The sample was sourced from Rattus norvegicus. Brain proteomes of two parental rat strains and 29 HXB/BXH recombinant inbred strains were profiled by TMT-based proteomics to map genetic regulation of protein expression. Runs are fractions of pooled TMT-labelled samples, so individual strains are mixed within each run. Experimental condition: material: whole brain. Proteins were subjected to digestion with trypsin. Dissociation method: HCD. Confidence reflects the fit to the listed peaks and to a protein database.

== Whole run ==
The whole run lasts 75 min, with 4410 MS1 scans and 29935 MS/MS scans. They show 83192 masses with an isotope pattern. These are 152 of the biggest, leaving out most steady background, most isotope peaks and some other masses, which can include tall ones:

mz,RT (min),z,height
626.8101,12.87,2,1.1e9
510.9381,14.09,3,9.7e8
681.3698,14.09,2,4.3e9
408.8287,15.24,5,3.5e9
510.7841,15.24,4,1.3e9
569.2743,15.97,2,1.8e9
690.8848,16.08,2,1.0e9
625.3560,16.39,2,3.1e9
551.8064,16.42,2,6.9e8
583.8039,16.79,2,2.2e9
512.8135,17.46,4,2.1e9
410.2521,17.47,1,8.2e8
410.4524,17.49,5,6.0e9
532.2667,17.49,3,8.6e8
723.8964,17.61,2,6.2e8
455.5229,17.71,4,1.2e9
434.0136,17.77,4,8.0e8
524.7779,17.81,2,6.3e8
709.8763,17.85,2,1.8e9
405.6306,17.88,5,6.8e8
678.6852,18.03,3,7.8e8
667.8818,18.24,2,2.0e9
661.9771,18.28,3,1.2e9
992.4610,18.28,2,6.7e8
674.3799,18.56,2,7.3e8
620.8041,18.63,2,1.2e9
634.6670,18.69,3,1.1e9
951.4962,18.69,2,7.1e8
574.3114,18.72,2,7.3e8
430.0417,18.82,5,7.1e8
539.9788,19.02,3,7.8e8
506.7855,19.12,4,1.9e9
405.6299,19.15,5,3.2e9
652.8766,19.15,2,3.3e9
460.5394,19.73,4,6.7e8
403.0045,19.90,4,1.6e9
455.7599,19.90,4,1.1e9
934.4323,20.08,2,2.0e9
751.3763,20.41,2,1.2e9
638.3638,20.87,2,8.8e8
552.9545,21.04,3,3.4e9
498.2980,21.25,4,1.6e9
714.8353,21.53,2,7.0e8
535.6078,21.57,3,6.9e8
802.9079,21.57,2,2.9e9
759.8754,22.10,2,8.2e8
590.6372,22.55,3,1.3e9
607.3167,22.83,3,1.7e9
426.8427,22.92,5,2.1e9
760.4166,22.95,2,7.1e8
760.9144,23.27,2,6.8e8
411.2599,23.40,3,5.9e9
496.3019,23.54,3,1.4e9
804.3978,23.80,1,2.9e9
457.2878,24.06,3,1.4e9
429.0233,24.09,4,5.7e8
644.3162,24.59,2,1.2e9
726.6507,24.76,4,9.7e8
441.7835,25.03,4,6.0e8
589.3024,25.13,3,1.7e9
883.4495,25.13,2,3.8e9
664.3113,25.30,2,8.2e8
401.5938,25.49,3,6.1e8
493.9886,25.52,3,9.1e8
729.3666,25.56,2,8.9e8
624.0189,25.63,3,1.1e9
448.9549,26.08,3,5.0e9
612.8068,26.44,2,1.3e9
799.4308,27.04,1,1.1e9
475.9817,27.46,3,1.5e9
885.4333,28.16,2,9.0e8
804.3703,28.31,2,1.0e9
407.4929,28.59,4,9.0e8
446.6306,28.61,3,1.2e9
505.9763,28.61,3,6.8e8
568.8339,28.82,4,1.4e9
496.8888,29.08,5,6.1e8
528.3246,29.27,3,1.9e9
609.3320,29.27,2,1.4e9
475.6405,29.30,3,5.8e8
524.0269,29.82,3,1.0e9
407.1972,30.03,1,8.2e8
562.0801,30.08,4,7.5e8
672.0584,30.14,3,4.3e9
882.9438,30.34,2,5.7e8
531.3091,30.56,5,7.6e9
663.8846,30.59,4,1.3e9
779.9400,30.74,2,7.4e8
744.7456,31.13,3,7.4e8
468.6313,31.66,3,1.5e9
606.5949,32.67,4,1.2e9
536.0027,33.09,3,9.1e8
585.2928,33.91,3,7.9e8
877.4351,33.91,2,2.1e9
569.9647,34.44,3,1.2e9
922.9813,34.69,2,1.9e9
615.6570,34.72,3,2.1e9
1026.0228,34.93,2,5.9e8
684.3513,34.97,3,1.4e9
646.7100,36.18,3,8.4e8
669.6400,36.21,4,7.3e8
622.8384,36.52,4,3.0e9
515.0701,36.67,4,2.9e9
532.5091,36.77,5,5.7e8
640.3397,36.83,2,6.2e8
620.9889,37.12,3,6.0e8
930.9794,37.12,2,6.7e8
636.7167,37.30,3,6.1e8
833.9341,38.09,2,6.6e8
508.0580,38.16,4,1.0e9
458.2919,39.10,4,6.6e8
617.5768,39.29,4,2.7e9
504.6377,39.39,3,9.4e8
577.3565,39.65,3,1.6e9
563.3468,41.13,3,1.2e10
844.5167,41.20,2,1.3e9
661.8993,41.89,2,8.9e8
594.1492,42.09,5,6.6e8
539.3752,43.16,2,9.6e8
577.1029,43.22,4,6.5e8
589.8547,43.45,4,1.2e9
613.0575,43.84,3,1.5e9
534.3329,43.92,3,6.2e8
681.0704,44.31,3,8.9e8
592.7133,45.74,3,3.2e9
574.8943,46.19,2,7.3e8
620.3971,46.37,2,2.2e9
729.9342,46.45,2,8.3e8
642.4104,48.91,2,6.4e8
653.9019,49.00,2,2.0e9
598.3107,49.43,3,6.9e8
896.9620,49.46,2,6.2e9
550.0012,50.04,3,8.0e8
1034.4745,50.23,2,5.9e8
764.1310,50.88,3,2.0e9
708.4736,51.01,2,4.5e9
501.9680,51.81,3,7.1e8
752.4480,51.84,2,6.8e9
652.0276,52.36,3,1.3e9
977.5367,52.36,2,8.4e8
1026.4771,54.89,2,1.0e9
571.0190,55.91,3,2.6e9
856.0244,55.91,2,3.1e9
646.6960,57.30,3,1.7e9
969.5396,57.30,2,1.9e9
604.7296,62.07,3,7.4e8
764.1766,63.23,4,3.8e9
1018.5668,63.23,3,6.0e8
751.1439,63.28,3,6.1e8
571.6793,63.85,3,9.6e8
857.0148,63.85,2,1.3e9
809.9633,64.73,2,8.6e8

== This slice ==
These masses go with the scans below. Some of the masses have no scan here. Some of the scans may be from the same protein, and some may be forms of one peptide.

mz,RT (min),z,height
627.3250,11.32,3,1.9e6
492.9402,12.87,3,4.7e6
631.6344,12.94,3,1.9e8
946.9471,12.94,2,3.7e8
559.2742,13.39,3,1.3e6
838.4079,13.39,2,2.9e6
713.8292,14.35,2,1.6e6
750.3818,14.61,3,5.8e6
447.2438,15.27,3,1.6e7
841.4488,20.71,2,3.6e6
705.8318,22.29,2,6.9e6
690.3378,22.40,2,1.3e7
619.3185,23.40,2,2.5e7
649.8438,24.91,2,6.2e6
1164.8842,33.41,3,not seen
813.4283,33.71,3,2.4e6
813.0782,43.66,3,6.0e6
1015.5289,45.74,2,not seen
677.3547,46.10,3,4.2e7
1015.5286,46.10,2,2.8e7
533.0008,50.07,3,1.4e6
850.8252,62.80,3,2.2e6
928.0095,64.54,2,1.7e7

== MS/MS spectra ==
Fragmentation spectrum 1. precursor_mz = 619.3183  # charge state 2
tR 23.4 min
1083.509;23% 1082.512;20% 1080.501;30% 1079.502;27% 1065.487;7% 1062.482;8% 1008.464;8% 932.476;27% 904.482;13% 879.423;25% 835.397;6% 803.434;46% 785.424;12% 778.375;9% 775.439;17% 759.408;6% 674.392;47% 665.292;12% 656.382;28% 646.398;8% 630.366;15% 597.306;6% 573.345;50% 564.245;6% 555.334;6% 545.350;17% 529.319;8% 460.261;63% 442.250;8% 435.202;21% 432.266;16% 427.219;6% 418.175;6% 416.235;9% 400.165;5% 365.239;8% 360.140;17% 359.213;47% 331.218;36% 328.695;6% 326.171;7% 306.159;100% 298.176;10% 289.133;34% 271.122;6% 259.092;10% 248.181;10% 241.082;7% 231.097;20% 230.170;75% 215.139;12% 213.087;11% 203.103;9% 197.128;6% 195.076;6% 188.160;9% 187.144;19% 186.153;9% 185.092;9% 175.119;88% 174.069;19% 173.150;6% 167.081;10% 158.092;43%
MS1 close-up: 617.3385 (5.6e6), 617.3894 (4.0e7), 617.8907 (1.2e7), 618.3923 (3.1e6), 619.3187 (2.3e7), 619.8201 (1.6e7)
Candidate: [+229.1629]-ETLTEEMR [0.99]
Matched peaks: y1-17 at 158.092, y1 at 175.119, TL-28 internal at 187.144, TL-18 internal at 197.128, TE-28 internal at 203.103, TE-18 internal at 213.087, TL internal at 215.139, whole tag at 230.170, TE internal at 231.097, EE-18 internal at 241.082, EE internal at 259.092, y2-17 at 289.133, y2 at 306.159, a1 at 331.218, b1 at 359.213, TEE internal at 360.140, y3-17 at 418.175, a2 at 432.266, y3 at 435.202, b2-18 at 442.250, b2 at 460.261, a3 at 545.350, b3-18 at 555.334, y4 at 564.245, b3 at 573.345, a4 at 646.398, b4-18 at 656.382, y5 at 665.292, b4 at 674.392, a5 at 775.439, y6 at 778.375, b5-18 at 785.424, b5 at 803.434, y7 at 879.423, a6 at 904.482, b6 at 932.476

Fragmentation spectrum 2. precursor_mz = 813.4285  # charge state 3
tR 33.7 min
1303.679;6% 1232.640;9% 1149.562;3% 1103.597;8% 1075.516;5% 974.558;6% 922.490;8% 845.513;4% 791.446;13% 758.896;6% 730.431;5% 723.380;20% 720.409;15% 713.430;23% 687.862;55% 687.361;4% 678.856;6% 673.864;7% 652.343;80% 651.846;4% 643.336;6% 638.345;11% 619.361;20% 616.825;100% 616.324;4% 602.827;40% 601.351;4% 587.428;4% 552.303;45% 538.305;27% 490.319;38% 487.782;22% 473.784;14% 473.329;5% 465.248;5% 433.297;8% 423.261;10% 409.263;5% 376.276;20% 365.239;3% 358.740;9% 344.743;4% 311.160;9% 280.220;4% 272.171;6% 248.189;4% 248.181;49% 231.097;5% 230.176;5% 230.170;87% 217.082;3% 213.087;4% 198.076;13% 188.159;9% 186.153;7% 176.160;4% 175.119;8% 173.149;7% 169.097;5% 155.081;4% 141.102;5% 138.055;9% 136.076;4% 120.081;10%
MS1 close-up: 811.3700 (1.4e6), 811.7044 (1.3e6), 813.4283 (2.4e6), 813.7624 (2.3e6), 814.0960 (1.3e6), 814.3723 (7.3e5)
Candidate: [+229.1629]-K[+229.1629]EEEEEAAAAMATEGGK[+229.1629] [0.99]
Matched peaks: TE-18 internal at 213.087, whole tag at 230.170, TE internal at 231.097, b2(2+) at 358.740, y1 at 376.276, b3(2+) at 423.261, y2 at 433.297, b4(2+) at 487.782, y3 at 490.319, b5(2+) at 552.303, b1 at 587.428, y4-18 at 601.351, b6(2+) at 616.825, y4 at 619.361, b7-18(2+) at 643.336, b7(2+) at 652.343, b8-18(2+) at 678.856, b8(2+) at 687.862, y5 at 720.409, b9(2+) at 723.380, b10(2+) at 758.896, y6 at 791.446, b3 at 845.513, y7 at 922.490, b4 at 974.558, b5 at 1103.597, b6 at 1232.640, b7 at 1303.679

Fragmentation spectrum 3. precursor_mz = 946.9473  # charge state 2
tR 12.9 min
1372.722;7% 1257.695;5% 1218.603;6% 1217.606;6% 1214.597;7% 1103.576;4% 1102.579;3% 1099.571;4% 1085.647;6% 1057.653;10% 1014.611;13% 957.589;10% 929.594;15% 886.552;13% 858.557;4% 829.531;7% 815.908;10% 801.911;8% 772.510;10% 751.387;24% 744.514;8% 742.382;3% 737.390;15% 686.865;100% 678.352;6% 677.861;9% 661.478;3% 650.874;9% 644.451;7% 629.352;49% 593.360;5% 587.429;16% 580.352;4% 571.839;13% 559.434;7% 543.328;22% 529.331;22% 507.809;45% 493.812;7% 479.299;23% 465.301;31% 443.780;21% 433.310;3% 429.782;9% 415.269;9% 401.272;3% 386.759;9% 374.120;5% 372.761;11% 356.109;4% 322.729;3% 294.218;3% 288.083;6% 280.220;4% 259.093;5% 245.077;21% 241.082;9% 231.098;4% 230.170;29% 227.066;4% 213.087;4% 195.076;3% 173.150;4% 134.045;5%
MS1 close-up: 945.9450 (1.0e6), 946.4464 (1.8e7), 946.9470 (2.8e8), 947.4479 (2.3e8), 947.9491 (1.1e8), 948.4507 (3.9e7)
Candidate: [+229.1629]-K[+229.1629]GQGGAGAGDDEEED [0.99]
Matched peaks: y1 at 134.045, whole tag at 230.170, EE-28 internal at 231.098, EE-18 internal at 241.082, y2-18 at 245.077, EE internal at 259.093, GDD internal at 288.083, y3-18 at 374.120, b7(2+) at 507.809, b8(2+) at 543.328, a1 at 559.434, b9(2+) at 571.839, b1 at 587.429, b10(2+) at 629.352, b2 at 644.451, b11-18(2+) at 677.861, b11-17(2+) at 678.352, b11(2+) at 686.865, b12-18(2+) at 742.382, a3 at 744.514, b12(2+) at 751.387, b3 at 772.510, b13(2+) at 815.908, b4 at 829.531, a5 at 858.557, b5 at 886.552, a6 at 929.594, b6 at 957.589, b7 at 1014.611, a8 at 1057.653, b8 at 1085.647, b10 at 1257.695, b11 at 1372.722

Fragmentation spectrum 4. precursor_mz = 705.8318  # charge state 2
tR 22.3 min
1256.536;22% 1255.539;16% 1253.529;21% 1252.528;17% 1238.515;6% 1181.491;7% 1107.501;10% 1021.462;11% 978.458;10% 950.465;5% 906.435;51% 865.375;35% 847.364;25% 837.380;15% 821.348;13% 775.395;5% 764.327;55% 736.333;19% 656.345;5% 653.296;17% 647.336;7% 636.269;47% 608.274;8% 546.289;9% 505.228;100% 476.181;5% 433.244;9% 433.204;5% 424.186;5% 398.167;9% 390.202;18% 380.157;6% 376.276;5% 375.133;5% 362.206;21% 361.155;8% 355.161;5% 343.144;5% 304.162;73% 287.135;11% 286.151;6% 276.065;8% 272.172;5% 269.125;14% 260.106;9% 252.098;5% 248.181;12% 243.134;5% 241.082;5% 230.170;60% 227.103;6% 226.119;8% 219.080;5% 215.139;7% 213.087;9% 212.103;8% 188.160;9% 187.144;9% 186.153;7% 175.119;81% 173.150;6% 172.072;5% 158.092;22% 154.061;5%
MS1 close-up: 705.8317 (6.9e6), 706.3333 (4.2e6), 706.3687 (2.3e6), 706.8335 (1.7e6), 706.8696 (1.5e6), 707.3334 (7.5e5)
Candidate: [+229.1629]-C[+57.0215]DMQTLEER [0.99]
Matched peaks: y1-17 at 158.092, y1 at 175.119, TL-28 internal at 187.144, TL internal at 215.139, whole tag at 230.170, LE internal at 243.134, MQ internal at 260.106, y2-18 at 286.151, y2-17 at 287.135, y2 at 304.162, MQT-18 internal at 343.144, MQT internal at 361.155, a1 at 362.206, DMQ internal at 375.133, b1 at 390.202, y3 at 433.204, DMQT internal at 476.181, b2 at 505.228, y4 at 546.289, a3 at 608.274, b3 at 636.269, y5 at 647.336, a4 at 736.333, b4 at 764.327, y6 at 775.395, a5 at 837.380, b5-18 at 847.364, b5 at 865.375, y7 at 906.435, a6 at 950.465, b6 at 978.458, y8 at 1021.462, b7 at 1107.501

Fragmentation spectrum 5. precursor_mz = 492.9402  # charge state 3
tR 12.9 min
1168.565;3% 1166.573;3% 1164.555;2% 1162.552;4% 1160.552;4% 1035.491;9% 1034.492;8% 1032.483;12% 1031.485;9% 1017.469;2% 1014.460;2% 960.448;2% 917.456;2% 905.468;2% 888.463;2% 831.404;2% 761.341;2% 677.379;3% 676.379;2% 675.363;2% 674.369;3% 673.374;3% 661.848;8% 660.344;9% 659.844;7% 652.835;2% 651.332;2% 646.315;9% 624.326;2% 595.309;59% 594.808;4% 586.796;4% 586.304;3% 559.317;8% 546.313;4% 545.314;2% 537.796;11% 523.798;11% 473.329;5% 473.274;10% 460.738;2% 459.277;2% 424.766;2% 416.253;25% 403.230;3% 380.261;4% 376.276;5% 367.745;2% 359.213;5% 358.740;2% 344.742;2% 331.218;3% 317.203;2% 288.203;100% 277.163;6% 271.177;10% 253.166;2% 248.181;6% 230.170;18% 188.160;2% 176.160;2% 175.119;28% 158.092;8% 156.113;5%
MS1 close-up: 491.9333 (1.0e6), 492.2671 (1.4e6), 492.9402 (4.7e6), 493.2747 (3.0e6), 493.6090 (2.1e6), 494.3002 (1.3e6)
Candidate: [+229.1629]-EK[+229.1629]DNEDLR [0.99]
Matched peaks: y1-17 at 158.092, y1 at 175.119, whole tag at 230.170, y2-17 at 271.177, y2 at 288.203, a1 at 331.218, b2(2+) at 358.740, b1 at 359.213, y3 at 403.230, b3(2+) at 416.253, b4(2+) at 473.274, b5(2+) at 537.796, b6-18(2+) at 586.304, b6-17(2+) at 586.796, b6(2+) at 595.309, y5 at 646.315, y6 at 761.341

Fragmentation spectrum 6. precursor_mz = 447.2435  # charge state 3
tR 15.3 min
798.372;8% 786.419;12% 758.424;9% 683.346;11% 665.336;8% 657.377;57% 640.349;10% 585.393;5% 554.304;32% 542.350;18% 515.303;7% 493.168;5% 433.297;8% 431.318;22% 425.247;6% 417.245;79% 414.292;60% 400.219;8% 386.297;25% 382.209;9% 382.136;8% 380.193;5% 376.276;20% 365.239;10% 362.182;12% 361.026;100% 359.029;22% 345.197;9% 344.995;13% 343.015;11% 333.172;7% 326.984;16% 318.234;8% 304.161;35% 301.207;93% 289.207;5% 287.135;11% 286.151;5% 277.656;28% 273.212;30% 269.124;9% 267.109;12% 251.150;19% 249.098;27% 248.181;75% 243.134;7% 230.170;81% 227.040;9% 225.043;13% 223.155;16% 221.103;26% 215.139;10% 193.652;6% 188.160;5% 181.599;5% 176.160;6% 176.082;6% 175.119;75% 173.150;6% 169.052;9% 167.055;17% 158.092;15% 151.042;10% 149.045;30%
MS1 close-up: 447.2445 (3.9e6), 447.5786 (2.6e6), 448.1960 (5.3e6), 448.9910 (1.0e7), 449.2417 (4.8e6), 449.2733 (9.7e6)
Candidate: [+229.1629]-AIQDEHLER [0.99]
Matched peaks: y1-17 at 158.092, y1 at 175.119, LE-28 internal at 215.139, HL-28 internal at 223.155, whole tag at 230.170, LE internal at 243.134, EH-18 internal at 249.098, HL internal at 251.150, EH internal at 267.109, a1 at 273.212, y4(2+) at 277.656, y2-18 at 286.151, y2-17 at 287.135, b1 at 301.207, y2 at 304.161, y5-18(2+) at 333.172, EHL-18 internal at 362.182, EHL internal at 380.193, DEH internal at 382.136, a2 at 386.297, y3-17 at 400.219, b2 at 414.292, y3 at 417.245, b3 at 542.350, y4 at 554.304, b4-17 at 640.349, b4 at 657.377, y5-18 at 665.336, y5 at 683.346, a5 at 758.424, b5 at 786.419, y6 at 798.372

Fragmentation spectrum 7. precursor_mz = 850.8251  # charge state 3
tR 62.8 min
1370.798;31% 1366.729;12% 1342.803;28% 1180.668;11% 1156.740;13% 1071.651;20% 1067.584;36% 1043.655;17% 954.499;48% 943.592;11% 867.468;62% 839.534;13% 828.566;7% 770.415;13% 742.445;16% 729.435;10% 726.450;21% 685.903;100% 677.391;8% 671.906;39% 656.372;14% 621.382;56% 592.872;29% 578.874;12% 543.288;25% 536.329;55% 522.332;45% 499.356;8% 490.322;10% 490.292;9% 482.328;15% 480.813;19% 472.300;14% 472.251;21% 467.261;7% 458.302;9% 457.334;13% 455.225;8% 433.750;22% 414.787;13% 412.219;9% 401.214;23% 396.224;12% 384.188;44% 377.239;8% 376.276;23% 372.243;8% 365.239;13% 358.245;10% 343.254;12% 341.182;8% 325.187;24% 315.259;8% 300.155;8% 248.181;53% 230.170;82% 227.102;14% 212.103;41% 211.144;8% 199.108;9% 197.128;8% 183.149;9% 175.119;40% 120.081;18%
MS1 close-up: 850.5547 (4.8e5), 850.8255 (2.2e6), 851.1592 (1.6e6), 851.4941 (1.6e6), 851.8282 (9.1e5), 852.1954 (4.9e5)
Candidate: [+229.1629]-LRPFLSQLGEILSPNLAAPER [0.99]
Matched peaks: imm F at 120.081, y1 at 175.119, PE-28 internal at 199.108, PN internal at 212.103, PE internal at 227.102, whole tag at 230.170, LGE internal at 300.155, a1 at 315.259, PNL internal at 325.187, b1 at 343.254, b4(2+) at 372.243, y3-17 at 384.188, PNLA internal at 396.224, y3 at 401.214, LSPN internal at 412.219, y4-17 at 455.225, PNLAA internal at 467.261, y4 at 472.251, b6(2+) at 472.300, b2-17 at 482.328, b2 at 499.356, b7(2+) at 536.329, y5 at 543.288, b8(2+) at 592.872, b9(2+) at 621.382, y6 at 656.372, b10-17(2+) at 677.391, b10(2+) at 685.903, b4-17 at 726.450, b11(2+) at 742.445, y7 at 770.415, b5-17 at 839.534, y8 at 867.468, b6 at 943.592, y9 at 954.499, a7 at 1043.655, y10 at 1067.584, b7 at 1071.651, y11 at 1180.668, a10 at 1342.803, y13 at 1366.729, b10 at 1370.798

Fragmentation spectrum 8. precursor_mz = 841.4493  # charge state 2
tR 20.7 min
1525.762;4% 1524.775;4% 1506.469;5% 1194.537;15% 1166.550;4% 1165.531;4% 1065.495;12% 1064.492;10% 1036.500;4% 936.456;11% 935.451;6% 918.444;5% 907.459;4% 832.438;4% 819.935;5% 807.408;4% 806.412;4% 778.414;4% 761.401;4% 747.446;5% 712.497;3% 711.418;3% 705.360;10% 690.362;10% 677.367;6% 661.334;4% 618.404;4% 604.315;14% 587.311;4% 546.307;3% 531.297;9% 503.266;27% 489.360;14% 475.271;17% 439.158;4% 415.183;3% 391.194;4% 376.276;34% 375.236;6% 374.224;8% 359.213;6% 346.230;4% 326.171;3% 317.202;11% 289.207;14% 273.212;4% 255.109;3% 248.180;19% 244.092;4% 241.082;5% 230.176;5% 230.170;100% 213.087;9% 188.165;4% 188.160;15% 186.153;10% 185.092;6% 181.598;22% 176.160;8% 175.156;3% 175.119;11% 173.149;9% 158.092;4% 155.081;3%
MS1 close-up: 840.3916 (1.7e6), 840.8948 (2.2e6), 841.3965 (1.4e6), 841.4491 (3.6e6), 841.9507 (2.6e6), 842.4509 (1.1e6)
Candidate: [+229.1629]-SGETTTEEEIK[+229.1629] [0.99]
Matched peaks: whole tag at 230.170, a1 at 289.207, b1 at 317.202, a2 at 346.230, b2 at 374.224, y1 at 376.276, a3 at 475.271, y2 at 489.360, b3 at 503.266, b4 at 604.315, y3 at 618.404, a5 at 677.367, b5 at 705.360, y4 at 747.446, a6 at 778.414, b6 at 806.412, p-18(2+) at 832.438, a7 at 907.459, b7 at 935.451, a8 at 1036.500, b8 at 1064.492, b8+i at 1065.495

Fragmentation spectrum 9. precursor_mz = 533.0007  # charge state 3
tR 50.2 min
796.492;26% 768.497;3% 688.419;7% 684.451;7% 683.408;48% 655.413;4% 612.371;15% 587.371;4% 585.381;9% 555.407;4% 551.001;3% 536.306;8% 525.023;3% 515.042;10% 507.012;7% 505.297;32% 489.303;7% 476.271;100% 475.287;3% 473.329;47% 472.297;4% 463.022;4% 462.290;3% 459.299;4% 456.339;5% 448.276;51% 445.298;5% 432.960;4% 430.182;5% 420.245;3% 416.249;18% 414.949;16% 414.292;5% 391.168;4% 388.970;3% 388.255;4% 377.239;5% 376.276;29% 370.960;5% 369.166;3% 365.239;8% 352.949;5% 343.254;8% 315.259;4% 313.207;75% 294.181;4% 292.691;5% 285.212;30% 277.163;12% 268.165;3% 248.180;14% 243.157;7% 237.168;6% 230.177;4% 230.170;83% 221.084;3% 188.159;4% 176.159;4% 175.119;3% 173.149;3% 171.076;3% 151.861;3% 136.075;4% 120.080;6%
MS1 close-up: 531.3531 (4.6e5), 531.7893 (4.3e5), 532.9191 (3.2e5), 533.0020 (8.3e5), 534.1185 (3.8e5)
Candidate: [+229.1629]-WPVALITNPK[+229.1629] [0.99]
Matched peaks: whole tag at 230.170, y2(2+) at 237.168, PVA internal at 268.165, y1 at 376.276, a1 at 388.255, b1 at 416.249, y2 at 473.329, y3 at 587.371, b3 at 612.371, a4 at 655.413, b4 at 683.408, y4 at 688.419, a5 at 768.497, b5 at 796.492

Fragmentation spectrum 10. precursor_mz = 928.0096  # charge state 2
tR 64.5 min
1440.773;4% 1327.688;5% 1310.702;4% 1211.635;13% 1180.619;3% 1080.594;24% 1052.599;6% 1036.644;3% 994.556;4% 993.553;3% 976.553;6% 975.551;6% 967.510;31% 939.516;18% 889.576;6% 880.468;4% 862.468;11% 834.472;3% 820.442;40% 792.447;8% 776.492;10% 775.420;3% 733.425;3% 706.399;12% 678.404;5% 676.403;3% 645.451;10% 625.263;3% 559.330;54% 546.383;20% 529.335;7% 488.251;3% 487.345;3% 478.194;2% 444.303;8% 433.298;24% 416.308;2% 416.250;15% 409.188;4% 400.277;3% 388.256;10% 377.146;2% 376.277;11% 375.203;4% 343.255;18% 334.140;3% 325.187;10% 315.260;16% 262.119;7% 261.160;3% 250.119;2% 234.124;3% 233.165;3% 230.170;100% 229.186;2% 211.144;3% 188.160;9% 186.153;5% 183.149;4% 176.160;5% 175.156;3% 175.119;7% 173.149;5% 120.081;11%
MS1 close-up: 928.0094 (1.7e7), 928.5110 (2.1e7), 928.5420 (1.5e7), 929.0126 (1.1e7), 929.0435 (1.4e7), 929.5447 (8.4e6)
Candidate: [+229.1629]-WLFGELPLNYFAR [0.90]
Matched peaks: imm F at 120.081, y1 at 175.119, whole tag at 230.170, a1 at 388.256, b1 at 416.250, b2 at 529.335, b3 at 676.403, b4 at 733.425, a5 at 834.472, b5 at 862.468, y7 at 880.468, b6 at 975.551, b6+i at 976.553, y8 at 993.553, y8+i at 994.556

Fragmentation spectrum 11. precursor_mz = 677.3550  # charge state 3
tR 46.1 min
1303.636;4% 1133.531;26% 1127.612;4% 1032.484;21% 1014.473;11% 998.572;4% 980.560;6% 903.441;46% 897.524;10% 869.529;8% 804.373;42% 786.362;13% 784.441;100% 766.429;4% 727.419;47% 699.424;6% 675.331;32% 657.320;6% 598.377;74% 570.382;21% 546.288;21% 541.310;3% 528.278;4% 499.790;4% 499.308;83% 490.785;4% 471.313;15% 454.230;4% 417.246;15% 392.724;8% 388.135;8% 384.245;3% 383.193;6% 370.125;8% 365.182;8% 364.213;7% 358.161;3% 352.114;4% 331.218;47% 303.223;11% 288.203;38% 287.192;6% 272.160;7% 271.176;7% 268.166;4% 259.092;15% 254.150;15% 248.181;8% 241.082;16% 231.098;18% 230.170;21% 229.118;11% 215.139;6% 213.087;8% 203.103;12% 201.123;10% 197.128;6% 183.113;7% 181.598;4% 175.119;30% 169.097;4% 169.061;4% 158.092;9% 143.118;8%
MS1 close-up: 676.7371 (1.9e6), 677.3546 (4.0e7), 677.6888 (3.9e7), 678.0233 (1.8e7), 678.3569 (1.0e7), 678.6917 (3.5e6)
Candidate: [+229.1629]-TPAVEGLTEVEEEELR [0.99]
Matched peaks: y1-17 at 158.092, PA internal at 169.097, y1 at 175.119, LT-18 internal at 197.128, VE-28 internal at 201.123, TE-28 internal at 203.103, TE-18 internal at 213.087, LT internal at 215.139, VE internal at 229.118, whole tag at 230.170, TE internal at 231.098, EE-18 internal at 241.082, GLT-18 internal at 254.150, EE internal at 259.092, PAV internal at 268.166, y2-17 at 271.176, GLT internal at 272.160, y2 at 288.203, a1 at 303.223, b1 at 331.218, EVE internal at 358.161, EEE-18 internal at 370.125, EEE internal at 388.135, y3 at 417.246, PAVEG internal at 454.230, a3 at 471.313, b3 at 499.308, y4-18 at 528.278, y4 at 546.288, a4 at 570.382, b4 at 598.377, y5-18 at 657.320, y5 at 675.331, a5 at 699.424, b5 at 727.419, b6-18 at 766.429, b6 at 784.441, y6-18 at 786.362, y6 at 804.373, a7 at 869.529, b7 at 897.524, y7 at 903.441, b8-18 at 980.560, b8 at 998.572, y8-18 at 1014.473, y8 at 1032.484, b9 at 1127.612, y9 at 1133.531, y11 at 1303.636

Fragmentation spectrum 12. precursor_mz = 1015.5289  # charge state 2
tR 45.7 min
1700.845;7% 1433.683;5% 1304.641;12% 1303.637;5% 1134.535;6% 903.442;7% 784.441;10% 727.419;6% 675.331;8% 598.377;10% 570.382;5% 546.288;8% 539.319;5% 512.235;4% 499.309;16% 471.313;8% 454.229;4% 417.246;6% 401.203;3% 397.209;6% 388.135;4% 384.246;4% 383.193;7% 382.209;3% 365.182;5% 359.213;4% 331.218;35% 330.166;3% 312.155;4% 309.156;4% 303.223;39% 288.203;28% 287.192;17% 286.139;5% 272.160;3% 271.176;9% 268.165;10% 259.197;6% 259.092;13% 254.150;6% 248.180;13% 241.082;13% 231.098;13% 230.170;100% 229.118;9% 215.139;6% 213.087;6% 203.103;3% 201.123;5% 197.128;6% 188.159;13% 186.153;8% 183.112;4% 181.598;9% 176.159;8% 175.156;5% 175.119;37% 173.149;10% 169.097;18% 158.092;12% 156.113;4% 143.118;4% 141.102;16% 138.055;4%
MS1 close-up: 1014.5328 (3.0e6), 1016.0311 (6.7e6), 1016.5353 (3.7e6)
Same neutral mass as scan 11, in a different charge state and at about the same time. Recurring here: scan 11's b6, y1, y2, y3, y4, y5, y7 and y11.
Candidate: [+229.1629]-TPAVEGLTEVEEEELR [0.99]
Matched peaks: y1-17 at 158.092, y1 at 175.119, whole tag at 230.170, GLT-18 internal at 254.150, PAV internal at 268.165, y2-17 at 271.176, GLT internal at 272.160, VEG internal at 286.139, y2 at 288.203, a1 at 303.223, TEV-18 internal at 312.155, TEV internal at 330.166, b1 at 331.218, EEE internal at 388.135, PAVE internal at 397.209, EGLT internal at 401.203, y3 at 417.246, PAVEG internal at 454.229, a3 at 471.313, b3 at 499.309, y4 at 546.288, a4 at 570.382, b4 at 598.377, y5 at 675.331, b5 at 727.419, b6 at 784.441, y7 at 903.442, y11 at 1303.637

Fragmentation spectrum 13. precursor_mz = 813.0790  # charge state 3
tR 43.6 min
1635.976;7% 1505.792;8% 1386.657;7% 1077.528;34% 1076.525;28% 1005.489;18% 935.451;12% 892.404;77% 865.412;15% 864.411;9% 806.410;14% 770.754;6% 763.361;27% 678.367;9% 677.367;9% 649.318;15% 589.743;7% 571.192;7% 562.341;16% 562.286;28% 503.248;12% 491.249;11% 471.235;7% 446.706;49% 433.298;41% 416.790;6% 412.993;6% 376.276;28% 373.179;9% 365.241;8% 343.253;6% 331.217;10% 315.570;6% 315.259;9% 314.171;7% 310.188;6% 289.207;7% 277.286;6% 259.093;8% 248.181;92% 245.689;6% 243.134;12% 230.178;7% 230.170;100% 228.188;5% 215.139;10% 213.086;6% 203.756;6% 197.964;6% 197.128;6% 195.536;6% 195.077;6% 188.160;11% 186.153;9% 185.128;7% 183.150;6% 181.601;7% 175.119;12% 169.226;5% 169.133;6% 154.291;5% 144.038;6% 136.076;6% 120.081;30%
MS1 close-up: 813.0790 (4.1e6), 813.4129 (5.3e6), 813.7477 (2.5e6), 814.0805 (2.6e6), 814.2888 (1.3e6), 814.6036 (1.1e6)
Candidate: [+229.1629]-TC[+57.0215]ASNELALAELEEDEGK[+229.1629] [0.99]
Matched peaks: whole tag at 230.170, ELA internal at 314.171, b1 at 331.217, y1 at 376.276, y2 at 433.298, b2 at 491.249, b3 at 562.286, y3 at 562.341, b4 at 649.318, y4 at 677.367, b5 at 763.361, y5 at 806.410, a6 at 864.411, b6 at 892.404, y6 at 935.451, b7 at 1005.489, b8 at 1076.525, b8+i at 1077.528

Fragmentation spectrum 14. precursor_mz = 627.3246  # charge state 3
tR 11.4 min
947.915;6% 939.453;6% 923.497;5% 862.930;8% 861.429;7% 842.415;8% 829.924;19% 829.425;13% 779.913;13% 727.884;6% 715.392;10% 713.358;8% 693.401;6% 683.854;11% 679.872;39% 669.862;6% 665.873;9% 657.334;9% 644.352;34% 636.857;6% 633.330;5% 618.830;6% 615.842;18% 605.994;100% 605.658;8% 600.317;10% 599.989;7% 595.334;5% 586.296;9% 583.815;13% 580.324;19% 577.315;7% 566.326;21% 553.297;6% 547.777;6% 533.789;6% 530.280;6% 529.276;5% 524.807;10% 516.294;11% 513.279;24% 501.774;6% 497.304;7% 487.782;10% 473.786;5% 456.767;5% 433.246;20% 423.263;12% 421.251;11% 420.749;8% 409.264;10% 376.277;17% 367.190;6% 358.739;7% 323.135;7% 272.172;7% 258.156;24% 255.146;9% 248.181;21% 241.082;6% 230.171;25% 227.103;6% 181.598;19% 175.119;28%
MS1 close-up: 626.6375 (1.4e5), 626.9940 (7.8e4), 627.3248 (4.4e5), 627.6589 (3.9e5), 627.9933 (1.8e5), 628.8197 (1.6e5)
Candidate: [+229.1629]-K[+229.1629]EEEGQAGAAEM[+15.9949]R [0.99]
Matched peaks: y1 at 175.119, whole tag at 230.171, y2-64 at 258.156, b2(2+) at 358.739, b3(2+) at 423.263, b4(2+) at 487.782, b5(2+) at 516.294, y5-64 at 529.276, b6(2+) at 580.324, y6-64 at 586.296, p-64(3+) at 605.994, b7(2+) at 615.842, b8(2+) at 644.352, y7-64 at 657.334, b9(2+) at 679.872, b10(2+) at 715.392, b11(2+) at 779.913, y9-64 at 842.415

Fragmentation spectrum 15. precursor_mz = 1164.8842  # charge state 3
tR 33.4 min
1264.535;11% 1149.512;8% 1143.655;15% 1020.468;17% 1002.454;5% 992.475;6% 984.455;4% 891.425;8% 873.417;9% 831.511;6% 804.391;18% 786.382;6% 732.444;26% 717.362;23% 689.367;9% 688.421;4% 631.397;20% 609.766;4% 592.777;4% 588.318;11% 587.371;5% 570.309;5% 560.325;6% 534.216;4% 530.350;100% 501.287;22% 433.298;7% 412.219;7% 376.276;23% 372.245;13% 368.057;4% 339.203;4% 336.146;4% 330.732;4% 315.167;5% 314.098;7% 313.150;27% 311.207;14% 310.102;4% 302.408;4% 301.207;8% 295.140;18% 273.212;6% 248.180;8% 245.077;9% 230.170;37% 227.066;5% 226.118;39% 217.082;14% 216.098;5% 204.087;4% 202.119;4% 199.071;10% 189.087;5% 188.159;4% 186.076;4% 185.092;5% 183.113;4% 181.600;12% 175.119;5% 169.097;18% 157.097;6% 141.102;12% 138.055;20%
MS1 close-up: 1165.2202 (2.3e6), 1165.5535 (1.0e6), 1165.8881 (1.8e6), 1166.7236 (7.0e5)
Candidate: [+229.1629]-AAESESSEEDSESEDEAPAGLPSQVTTPGK[+229.1629] [0.99]
Matched peaks: AP-28 internal at 141.102, PS-28 internal at 157.097, AP internal at 169.097, PS internal at 185.092, ES-28 internal at 189.087, ES-18 internal at 199.071, SQ internal at 216.098, ES internal at 217.082, PAG internal at 226.118, ED-18 internal at 227.066, whole tag at 230.170, ED internal at 245.077, a1 at 273.212, PSQ-18 internal at 295.140, b1 at 301.207, PSQ internal at 313.150, SQV internal at 315.167, PAGL internal at 339.203, b2 at 372.245, y1 at 376.276, PSQV internal at 412.219, y2 at 433.298, b3 at 501.287, y3 at 530.350, a4 at 560.325, b4-18 at 570.309, b4 at 588.318, y4 at 631.397, a5 at 689.367, b5 at 717.362, y5 at 732.444, b6-18 at 786.382, b6 at 804.391, y6 at 831.511, b7-18 at 873.417, b7 at 891.425, a8 at 992.475, b8-18 at 1002.454, b8 at 1020.468, y9 at 1143.655, b9 at 1149.512, b10 at 1264.535

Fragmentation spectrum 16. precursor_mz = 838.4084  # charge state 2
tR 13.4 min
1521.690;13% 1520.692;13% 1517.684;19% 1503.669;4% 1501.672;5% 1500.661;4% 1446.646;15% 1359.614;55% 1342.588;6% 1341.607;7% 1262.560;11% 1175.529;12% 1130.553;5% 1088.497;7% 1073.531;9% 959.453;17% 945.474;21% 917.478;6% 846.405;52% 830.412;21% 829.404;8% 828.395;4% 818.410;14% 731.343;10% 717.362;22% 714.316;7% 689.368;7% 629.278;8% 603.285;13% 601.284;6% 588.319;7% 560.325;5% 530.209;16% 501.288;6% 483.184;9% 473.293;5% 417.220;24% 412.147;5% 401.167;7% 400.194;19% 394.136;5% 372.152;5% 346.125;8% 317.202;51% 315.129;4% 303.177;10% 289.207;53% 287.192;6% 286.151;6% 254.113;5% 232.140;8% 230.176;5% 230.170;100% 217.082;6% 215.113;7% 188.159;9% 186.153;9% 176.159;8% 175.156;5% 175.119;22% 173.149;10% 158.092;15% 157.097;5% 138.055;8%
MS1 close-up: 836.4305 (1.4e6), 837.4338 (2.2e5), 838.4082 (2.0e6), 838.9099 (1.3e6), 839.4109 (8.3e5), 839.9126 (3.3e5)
Candidate: [+229.1629]-SPSSEEVQGENAGR [0.99]
Matched peaks: y1-17 at 158.092, y1 at 175.119, y2-17 at 215.113, SE internal at 217.082, whole tag at 230.170, y2 at 232.140, y3-17 at 286.151, a1 at 289.207, y3 at 303.177, QGE internal at 315.129, b1 at 317.202, SEE internal at 346.125, GENA internal at 372.152, y4-17 at 400.194, PSSE internal at 401.167, y4 at 417.220, a3 at 473.293, b3 at 501.288, PSSEE internal at 530.209, a4 at 560.325, b4 at 588.319, y6 at 603.285, PSSEEV internal at 629.278, a5 at 689.368, y7-17 at 714.316, b5 at 717.362, y7 at 731.343, a6 at 818.410, b6-18 at 828.395, p-18(2+) at 829.404, y8 at 830.412, b6 at 846.405, a7 at 917.478, b7 at 945.474, y9 at 959.453, b8 at 1073.531, y10 at 1088.497, b9 at 1130.553, y11 at 1175.529, y12 at 1262.560, y13-18 at 1341.607, y13-17 at 1342.588, y13 at 1359.614

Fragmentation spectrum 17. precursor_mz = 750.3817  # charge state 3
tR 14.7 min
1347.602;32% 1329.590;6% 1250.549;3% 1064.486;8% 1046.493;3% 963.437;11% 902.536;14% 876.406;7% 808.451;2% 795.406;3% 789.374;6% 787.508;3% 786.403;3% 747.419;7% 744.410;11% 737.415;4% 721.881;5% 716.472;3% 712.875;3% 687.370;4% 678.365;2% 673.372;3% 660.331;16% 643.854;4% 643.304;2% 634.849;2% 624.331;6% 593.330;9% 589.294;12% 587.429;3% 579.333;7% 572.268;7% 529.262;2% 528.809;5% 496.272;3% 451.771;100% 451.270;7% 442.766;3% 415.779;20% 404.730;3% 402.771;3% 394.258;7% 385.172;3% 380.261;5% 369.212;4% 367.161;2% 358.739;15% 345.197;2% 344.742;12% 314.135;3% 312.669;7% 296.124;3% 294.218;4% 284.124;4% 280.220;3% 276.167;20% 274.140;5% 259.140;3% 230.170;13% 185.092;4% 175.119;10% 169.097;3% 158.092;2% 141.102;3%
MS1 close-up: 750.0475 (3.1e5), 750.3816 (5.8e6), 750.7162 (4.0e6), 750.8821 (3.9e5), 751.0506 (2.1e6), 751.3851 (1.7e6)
Candidate: [+229.1629]-K[+229.1629]EADPGETSSEAPSETR [0.99]
Matched peaks: AP-28 internal at 141.102, y1-17 at 158.092, AP internal at 169.097, y1 at 175.119, PS internal at 185.092, whole tag at 230.170, y2-17 at 259.140, y2 at 276.167, ADP internal at 284.124, b1(2+) at 294.218, PSE-18 internal at 296.124, PSE internal at 314.135, b2(2+) at 358.739, PGET internal at 385.172, b3(2+) at 394.258, b4-18(2+) at 442.766, b4(2+) at 451.771, b6(2+) at 528.809, y5-17 at 572.268, b1 at 587.429, y5 at 589.294, b7(2+) at 593.330, b8-18(2+) at 634.849, y6-17 at 643.304, b8(2+) at 643.854, y6 at 660.331, b9-18(2+) at 678.365, b9(2+) at 687.370, b2 at 716.472, b10-18(2+) at 721.881, b11-18(2+) at 786.403, b3 at 787.508, y7 at 789.374, b11(2+) at 795.406, y8 at 876.406, b4 at 902.536, y9 at 963.437, y10 at 1064.486, y12 at 1250.549, y13-18 at 1329.590, y13 at 1347.602

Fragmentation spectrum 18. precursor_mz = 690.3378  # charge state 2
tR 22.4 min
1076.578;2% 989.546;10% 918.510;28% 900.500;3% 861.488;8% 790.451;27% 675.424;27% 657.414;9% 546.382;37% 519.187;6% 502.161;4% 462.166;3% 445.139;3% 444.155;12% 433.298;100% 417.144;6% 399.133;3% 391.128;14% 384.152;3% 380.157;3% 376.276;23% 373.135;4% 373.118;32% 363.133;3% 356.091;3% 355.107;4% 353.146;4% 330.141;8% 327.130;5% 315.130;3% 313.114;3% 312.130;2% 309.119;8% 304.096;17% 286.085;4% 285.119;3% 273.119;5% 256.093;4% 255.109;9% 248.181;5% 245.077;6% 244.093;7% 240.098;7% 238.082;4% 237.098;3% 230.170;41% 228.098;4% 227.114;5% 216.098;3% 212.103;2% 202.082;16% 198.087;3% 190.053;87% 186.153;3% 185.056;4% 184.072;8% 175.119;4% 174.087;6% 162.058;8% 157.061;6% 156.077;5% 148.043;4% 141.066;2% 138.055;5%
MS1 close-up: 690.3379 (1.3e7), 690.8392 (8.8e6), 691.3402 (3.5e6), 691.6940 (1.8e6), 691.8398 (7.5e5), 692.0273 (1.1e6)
Candidate: [+42.0106]-M[+15.9949]NSAGADEIGK[+229.1629] [0.99]
Matched peaks: a1 at 162.058, NS-28 internal at 174.087, NS-18 internal at 184.072, b1 at 190.053, SAG-18 internal at 198.087, NS internal at 202.082, SAG internal at 216.098, whole tag at 230.170, b2-64 at 240.098, GAD internal at 244.093, DE internal at 245.077, NSA-18 internal at 255.109, NSA internal at 273.119, b2-18 at 286.085, b2 at 304.096, AGAD internal at 315.130, b3-64 at 327.130, NSAG internal at 330.141, a3 at 363.133, b3-18 at 373.118, GADE internal at 373.135, y1 at 376.276, b3 at 391.128, y2 at 433.298, b4-18 at 444.155, b4-17 at 445.139, b4 at 462.166, b5-17 at 502.161, b5 at 519.187, y3 at 546.382, y4-18 at 657.414, y4 at 675.424, y5 at 790.451, y6 at 861.488, y7-18 at 900.500, y7 at 918.510, y8 at 989.546, y9 at 1076.578

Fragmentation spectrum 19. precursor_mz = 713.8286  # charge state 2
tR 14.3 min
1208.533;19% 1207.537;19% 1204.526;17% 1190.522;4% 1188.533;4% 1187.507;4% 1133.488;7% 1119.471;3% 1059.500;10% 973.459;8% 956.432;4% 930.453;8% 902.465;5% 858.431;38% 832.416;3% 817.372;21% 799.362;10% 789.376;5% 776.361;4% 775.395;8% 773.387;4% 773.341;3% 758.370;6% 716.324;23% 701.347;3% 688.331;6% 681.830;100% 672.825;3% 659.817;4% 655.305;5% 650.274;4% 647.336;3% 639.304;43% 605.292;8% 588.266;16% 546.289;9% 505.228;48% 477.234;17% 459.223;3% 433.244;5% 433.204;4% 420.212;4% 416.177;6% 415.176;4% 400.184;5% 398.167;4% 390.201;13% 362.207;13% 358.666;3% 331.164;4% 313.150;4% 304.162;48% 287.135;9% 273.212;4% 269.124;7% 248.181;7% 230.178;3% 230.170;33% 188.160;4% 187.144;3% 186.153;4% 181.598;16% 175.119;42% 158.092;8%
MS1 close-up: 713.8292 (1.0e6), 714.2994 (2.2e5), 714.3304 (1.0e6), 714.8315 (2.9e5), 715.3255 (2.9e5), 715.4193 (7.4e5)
Relative to scan 4, the neutral mass is about 15.99 Da heavier. Shared peaks include that scan's b1, b2, y1, y2, y3, y4, y5 and y6.
Candidate: [+229.1629]-C[+57.0215]DM[+15.9949]QTLEER [0.99]
Matched peaks: y1-17 at 158.092, y1 at 175.119, whole tag at 230.170, y2-17 at 287.135, y2 at 304.162, a1 at 362.207, b1 at 390.201, y3-17 at 416.177, y3 at 433.204, a2 at 477.234, b2 at 505.228, y4 at 546.289, b3-64 at 588.266, y5 at 647.336, p-64(2+) at 681.830, b4-64 at 716.324, y6-17 at 758.370, y6 at 775.395, b5-64 at 817.372, y7-64 at 858.431, b6-64 at 930.453, y8-64 at 973.459, b7-64 at 1059.500, b8-64 at 1188.533

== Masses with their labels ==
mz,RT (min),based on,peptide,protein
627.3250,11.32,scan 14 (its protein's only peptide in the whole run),[+229.1629]-K[+229.1629]EEEGQAGAAEM[+15.9949]R,Cdk5rap3 (rests on one peptide)
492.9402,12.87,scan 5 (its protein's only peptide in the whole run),[+229.1629]-EK[+229.1629]DNEDLR,Larp4 (rests on one peptide)
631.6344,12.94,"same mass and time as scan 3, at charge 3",[+229.1629]-K[+229.1629]GQGGAGAGDDEEED,Rps9
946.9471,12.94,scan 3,[+229.1629]-K[+229.1629]GQGGAGAGDDEEED,Rps9
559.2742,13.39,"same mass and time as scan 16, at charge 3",[+229.1629]-SPSSEEVQGENAGR,Plcb1
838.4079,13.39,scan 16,[+229.1629]-SPSSEEVQGENAGR,Plcb1
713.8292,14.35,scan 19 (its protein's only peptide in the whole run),[+229.1629]-C[+57.0215]DM[+15.9949]QTLEER,Fry (rests on one peptide)
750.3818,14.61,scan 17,[+229.1629]-K[+229.1629]EADPGETSSEAPSETR,Plcb1
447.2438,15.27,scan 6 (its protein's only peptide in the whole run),[+229.1629]-AIQDEHLER,Tmem266 (rests on one peptide)
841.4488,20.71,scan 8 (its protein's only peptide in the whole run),[+229.1629]-SGETTTEEEIK[+229.1629],Acsf2 (rests on one peptide)
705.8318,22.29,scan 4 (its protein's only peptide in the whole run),[+229.1629]-C[+57.0215]DMQTLEER,Fry (rests on one peptide)
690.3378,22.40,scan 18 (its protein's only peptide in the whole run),[+42.0106]-M[+15.9949]NSAGADEIGK[+229.1629],Dazap1 (rests on one peptide)
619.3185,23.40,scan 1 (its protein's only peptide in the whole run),[+229.1629]-ETLTEEMR,Ppp1r21 (rests on one peptide)
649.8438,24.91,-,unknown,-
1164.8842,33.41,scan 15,[+229.1629]-AAESESSEEDSESEDEAPAGLPSQVTTPGK[+229.1629],"Treacher Collins Franceschetti syndrome 1, homolog (Predicted), isoform CRA_a (A6IXE0)"
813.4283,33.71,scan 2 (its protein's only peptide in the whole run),[+229.1629]-K[+229.1629]EEEEEAAAAMATEGGK[+229.1629],Sp4 (rests on one peptide)
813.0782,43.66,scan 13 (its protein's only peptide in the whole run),[+229.1629]-TC[+57.0215]ASNELALAELEEDEGK[+229.1629],Rab15 (rests on one peptide)
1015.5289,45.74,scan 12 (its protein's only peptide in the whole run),[+229.1629]-TPAVEGLTEVEEEELR,Tpd52l2 (rests on one peptide)
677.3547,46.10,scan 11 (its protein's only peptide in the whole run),[+229.1629]-TPAVEGLTEVEEEELR,Tpd52l2 (rests on one peptide)
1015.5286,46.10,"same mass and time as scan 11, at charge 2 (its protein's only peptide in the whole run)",[+229.1629]-TPAVEGLTEVEEEELR,Tpd52l2 (rests on one peptide)
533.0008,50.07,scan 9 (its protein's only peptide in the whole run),[+229.1629]-WPVALITNPK[+229.1629],Tmem62 (rests on one peptide)
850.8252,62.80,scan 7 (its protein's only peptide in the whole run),[+229.1629]-LRPFLSQLGEILSPNLAAPER,Arhgef1 (rests on one peptide)
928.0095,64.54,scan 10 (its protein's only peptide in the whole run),[+229.1629]-WLFGELPLNYFAR,Tbc1d24 (rests on one peptide)

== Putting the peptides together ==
- Scans 16 and 17: 2 peptides of 1-phosphatidylinositol 4,5-bisphosphate phosphodiesterase beta-1 (Plcb1, P10687). These scans cover residues 840-856 and 1197-1210 of its 1216 residues.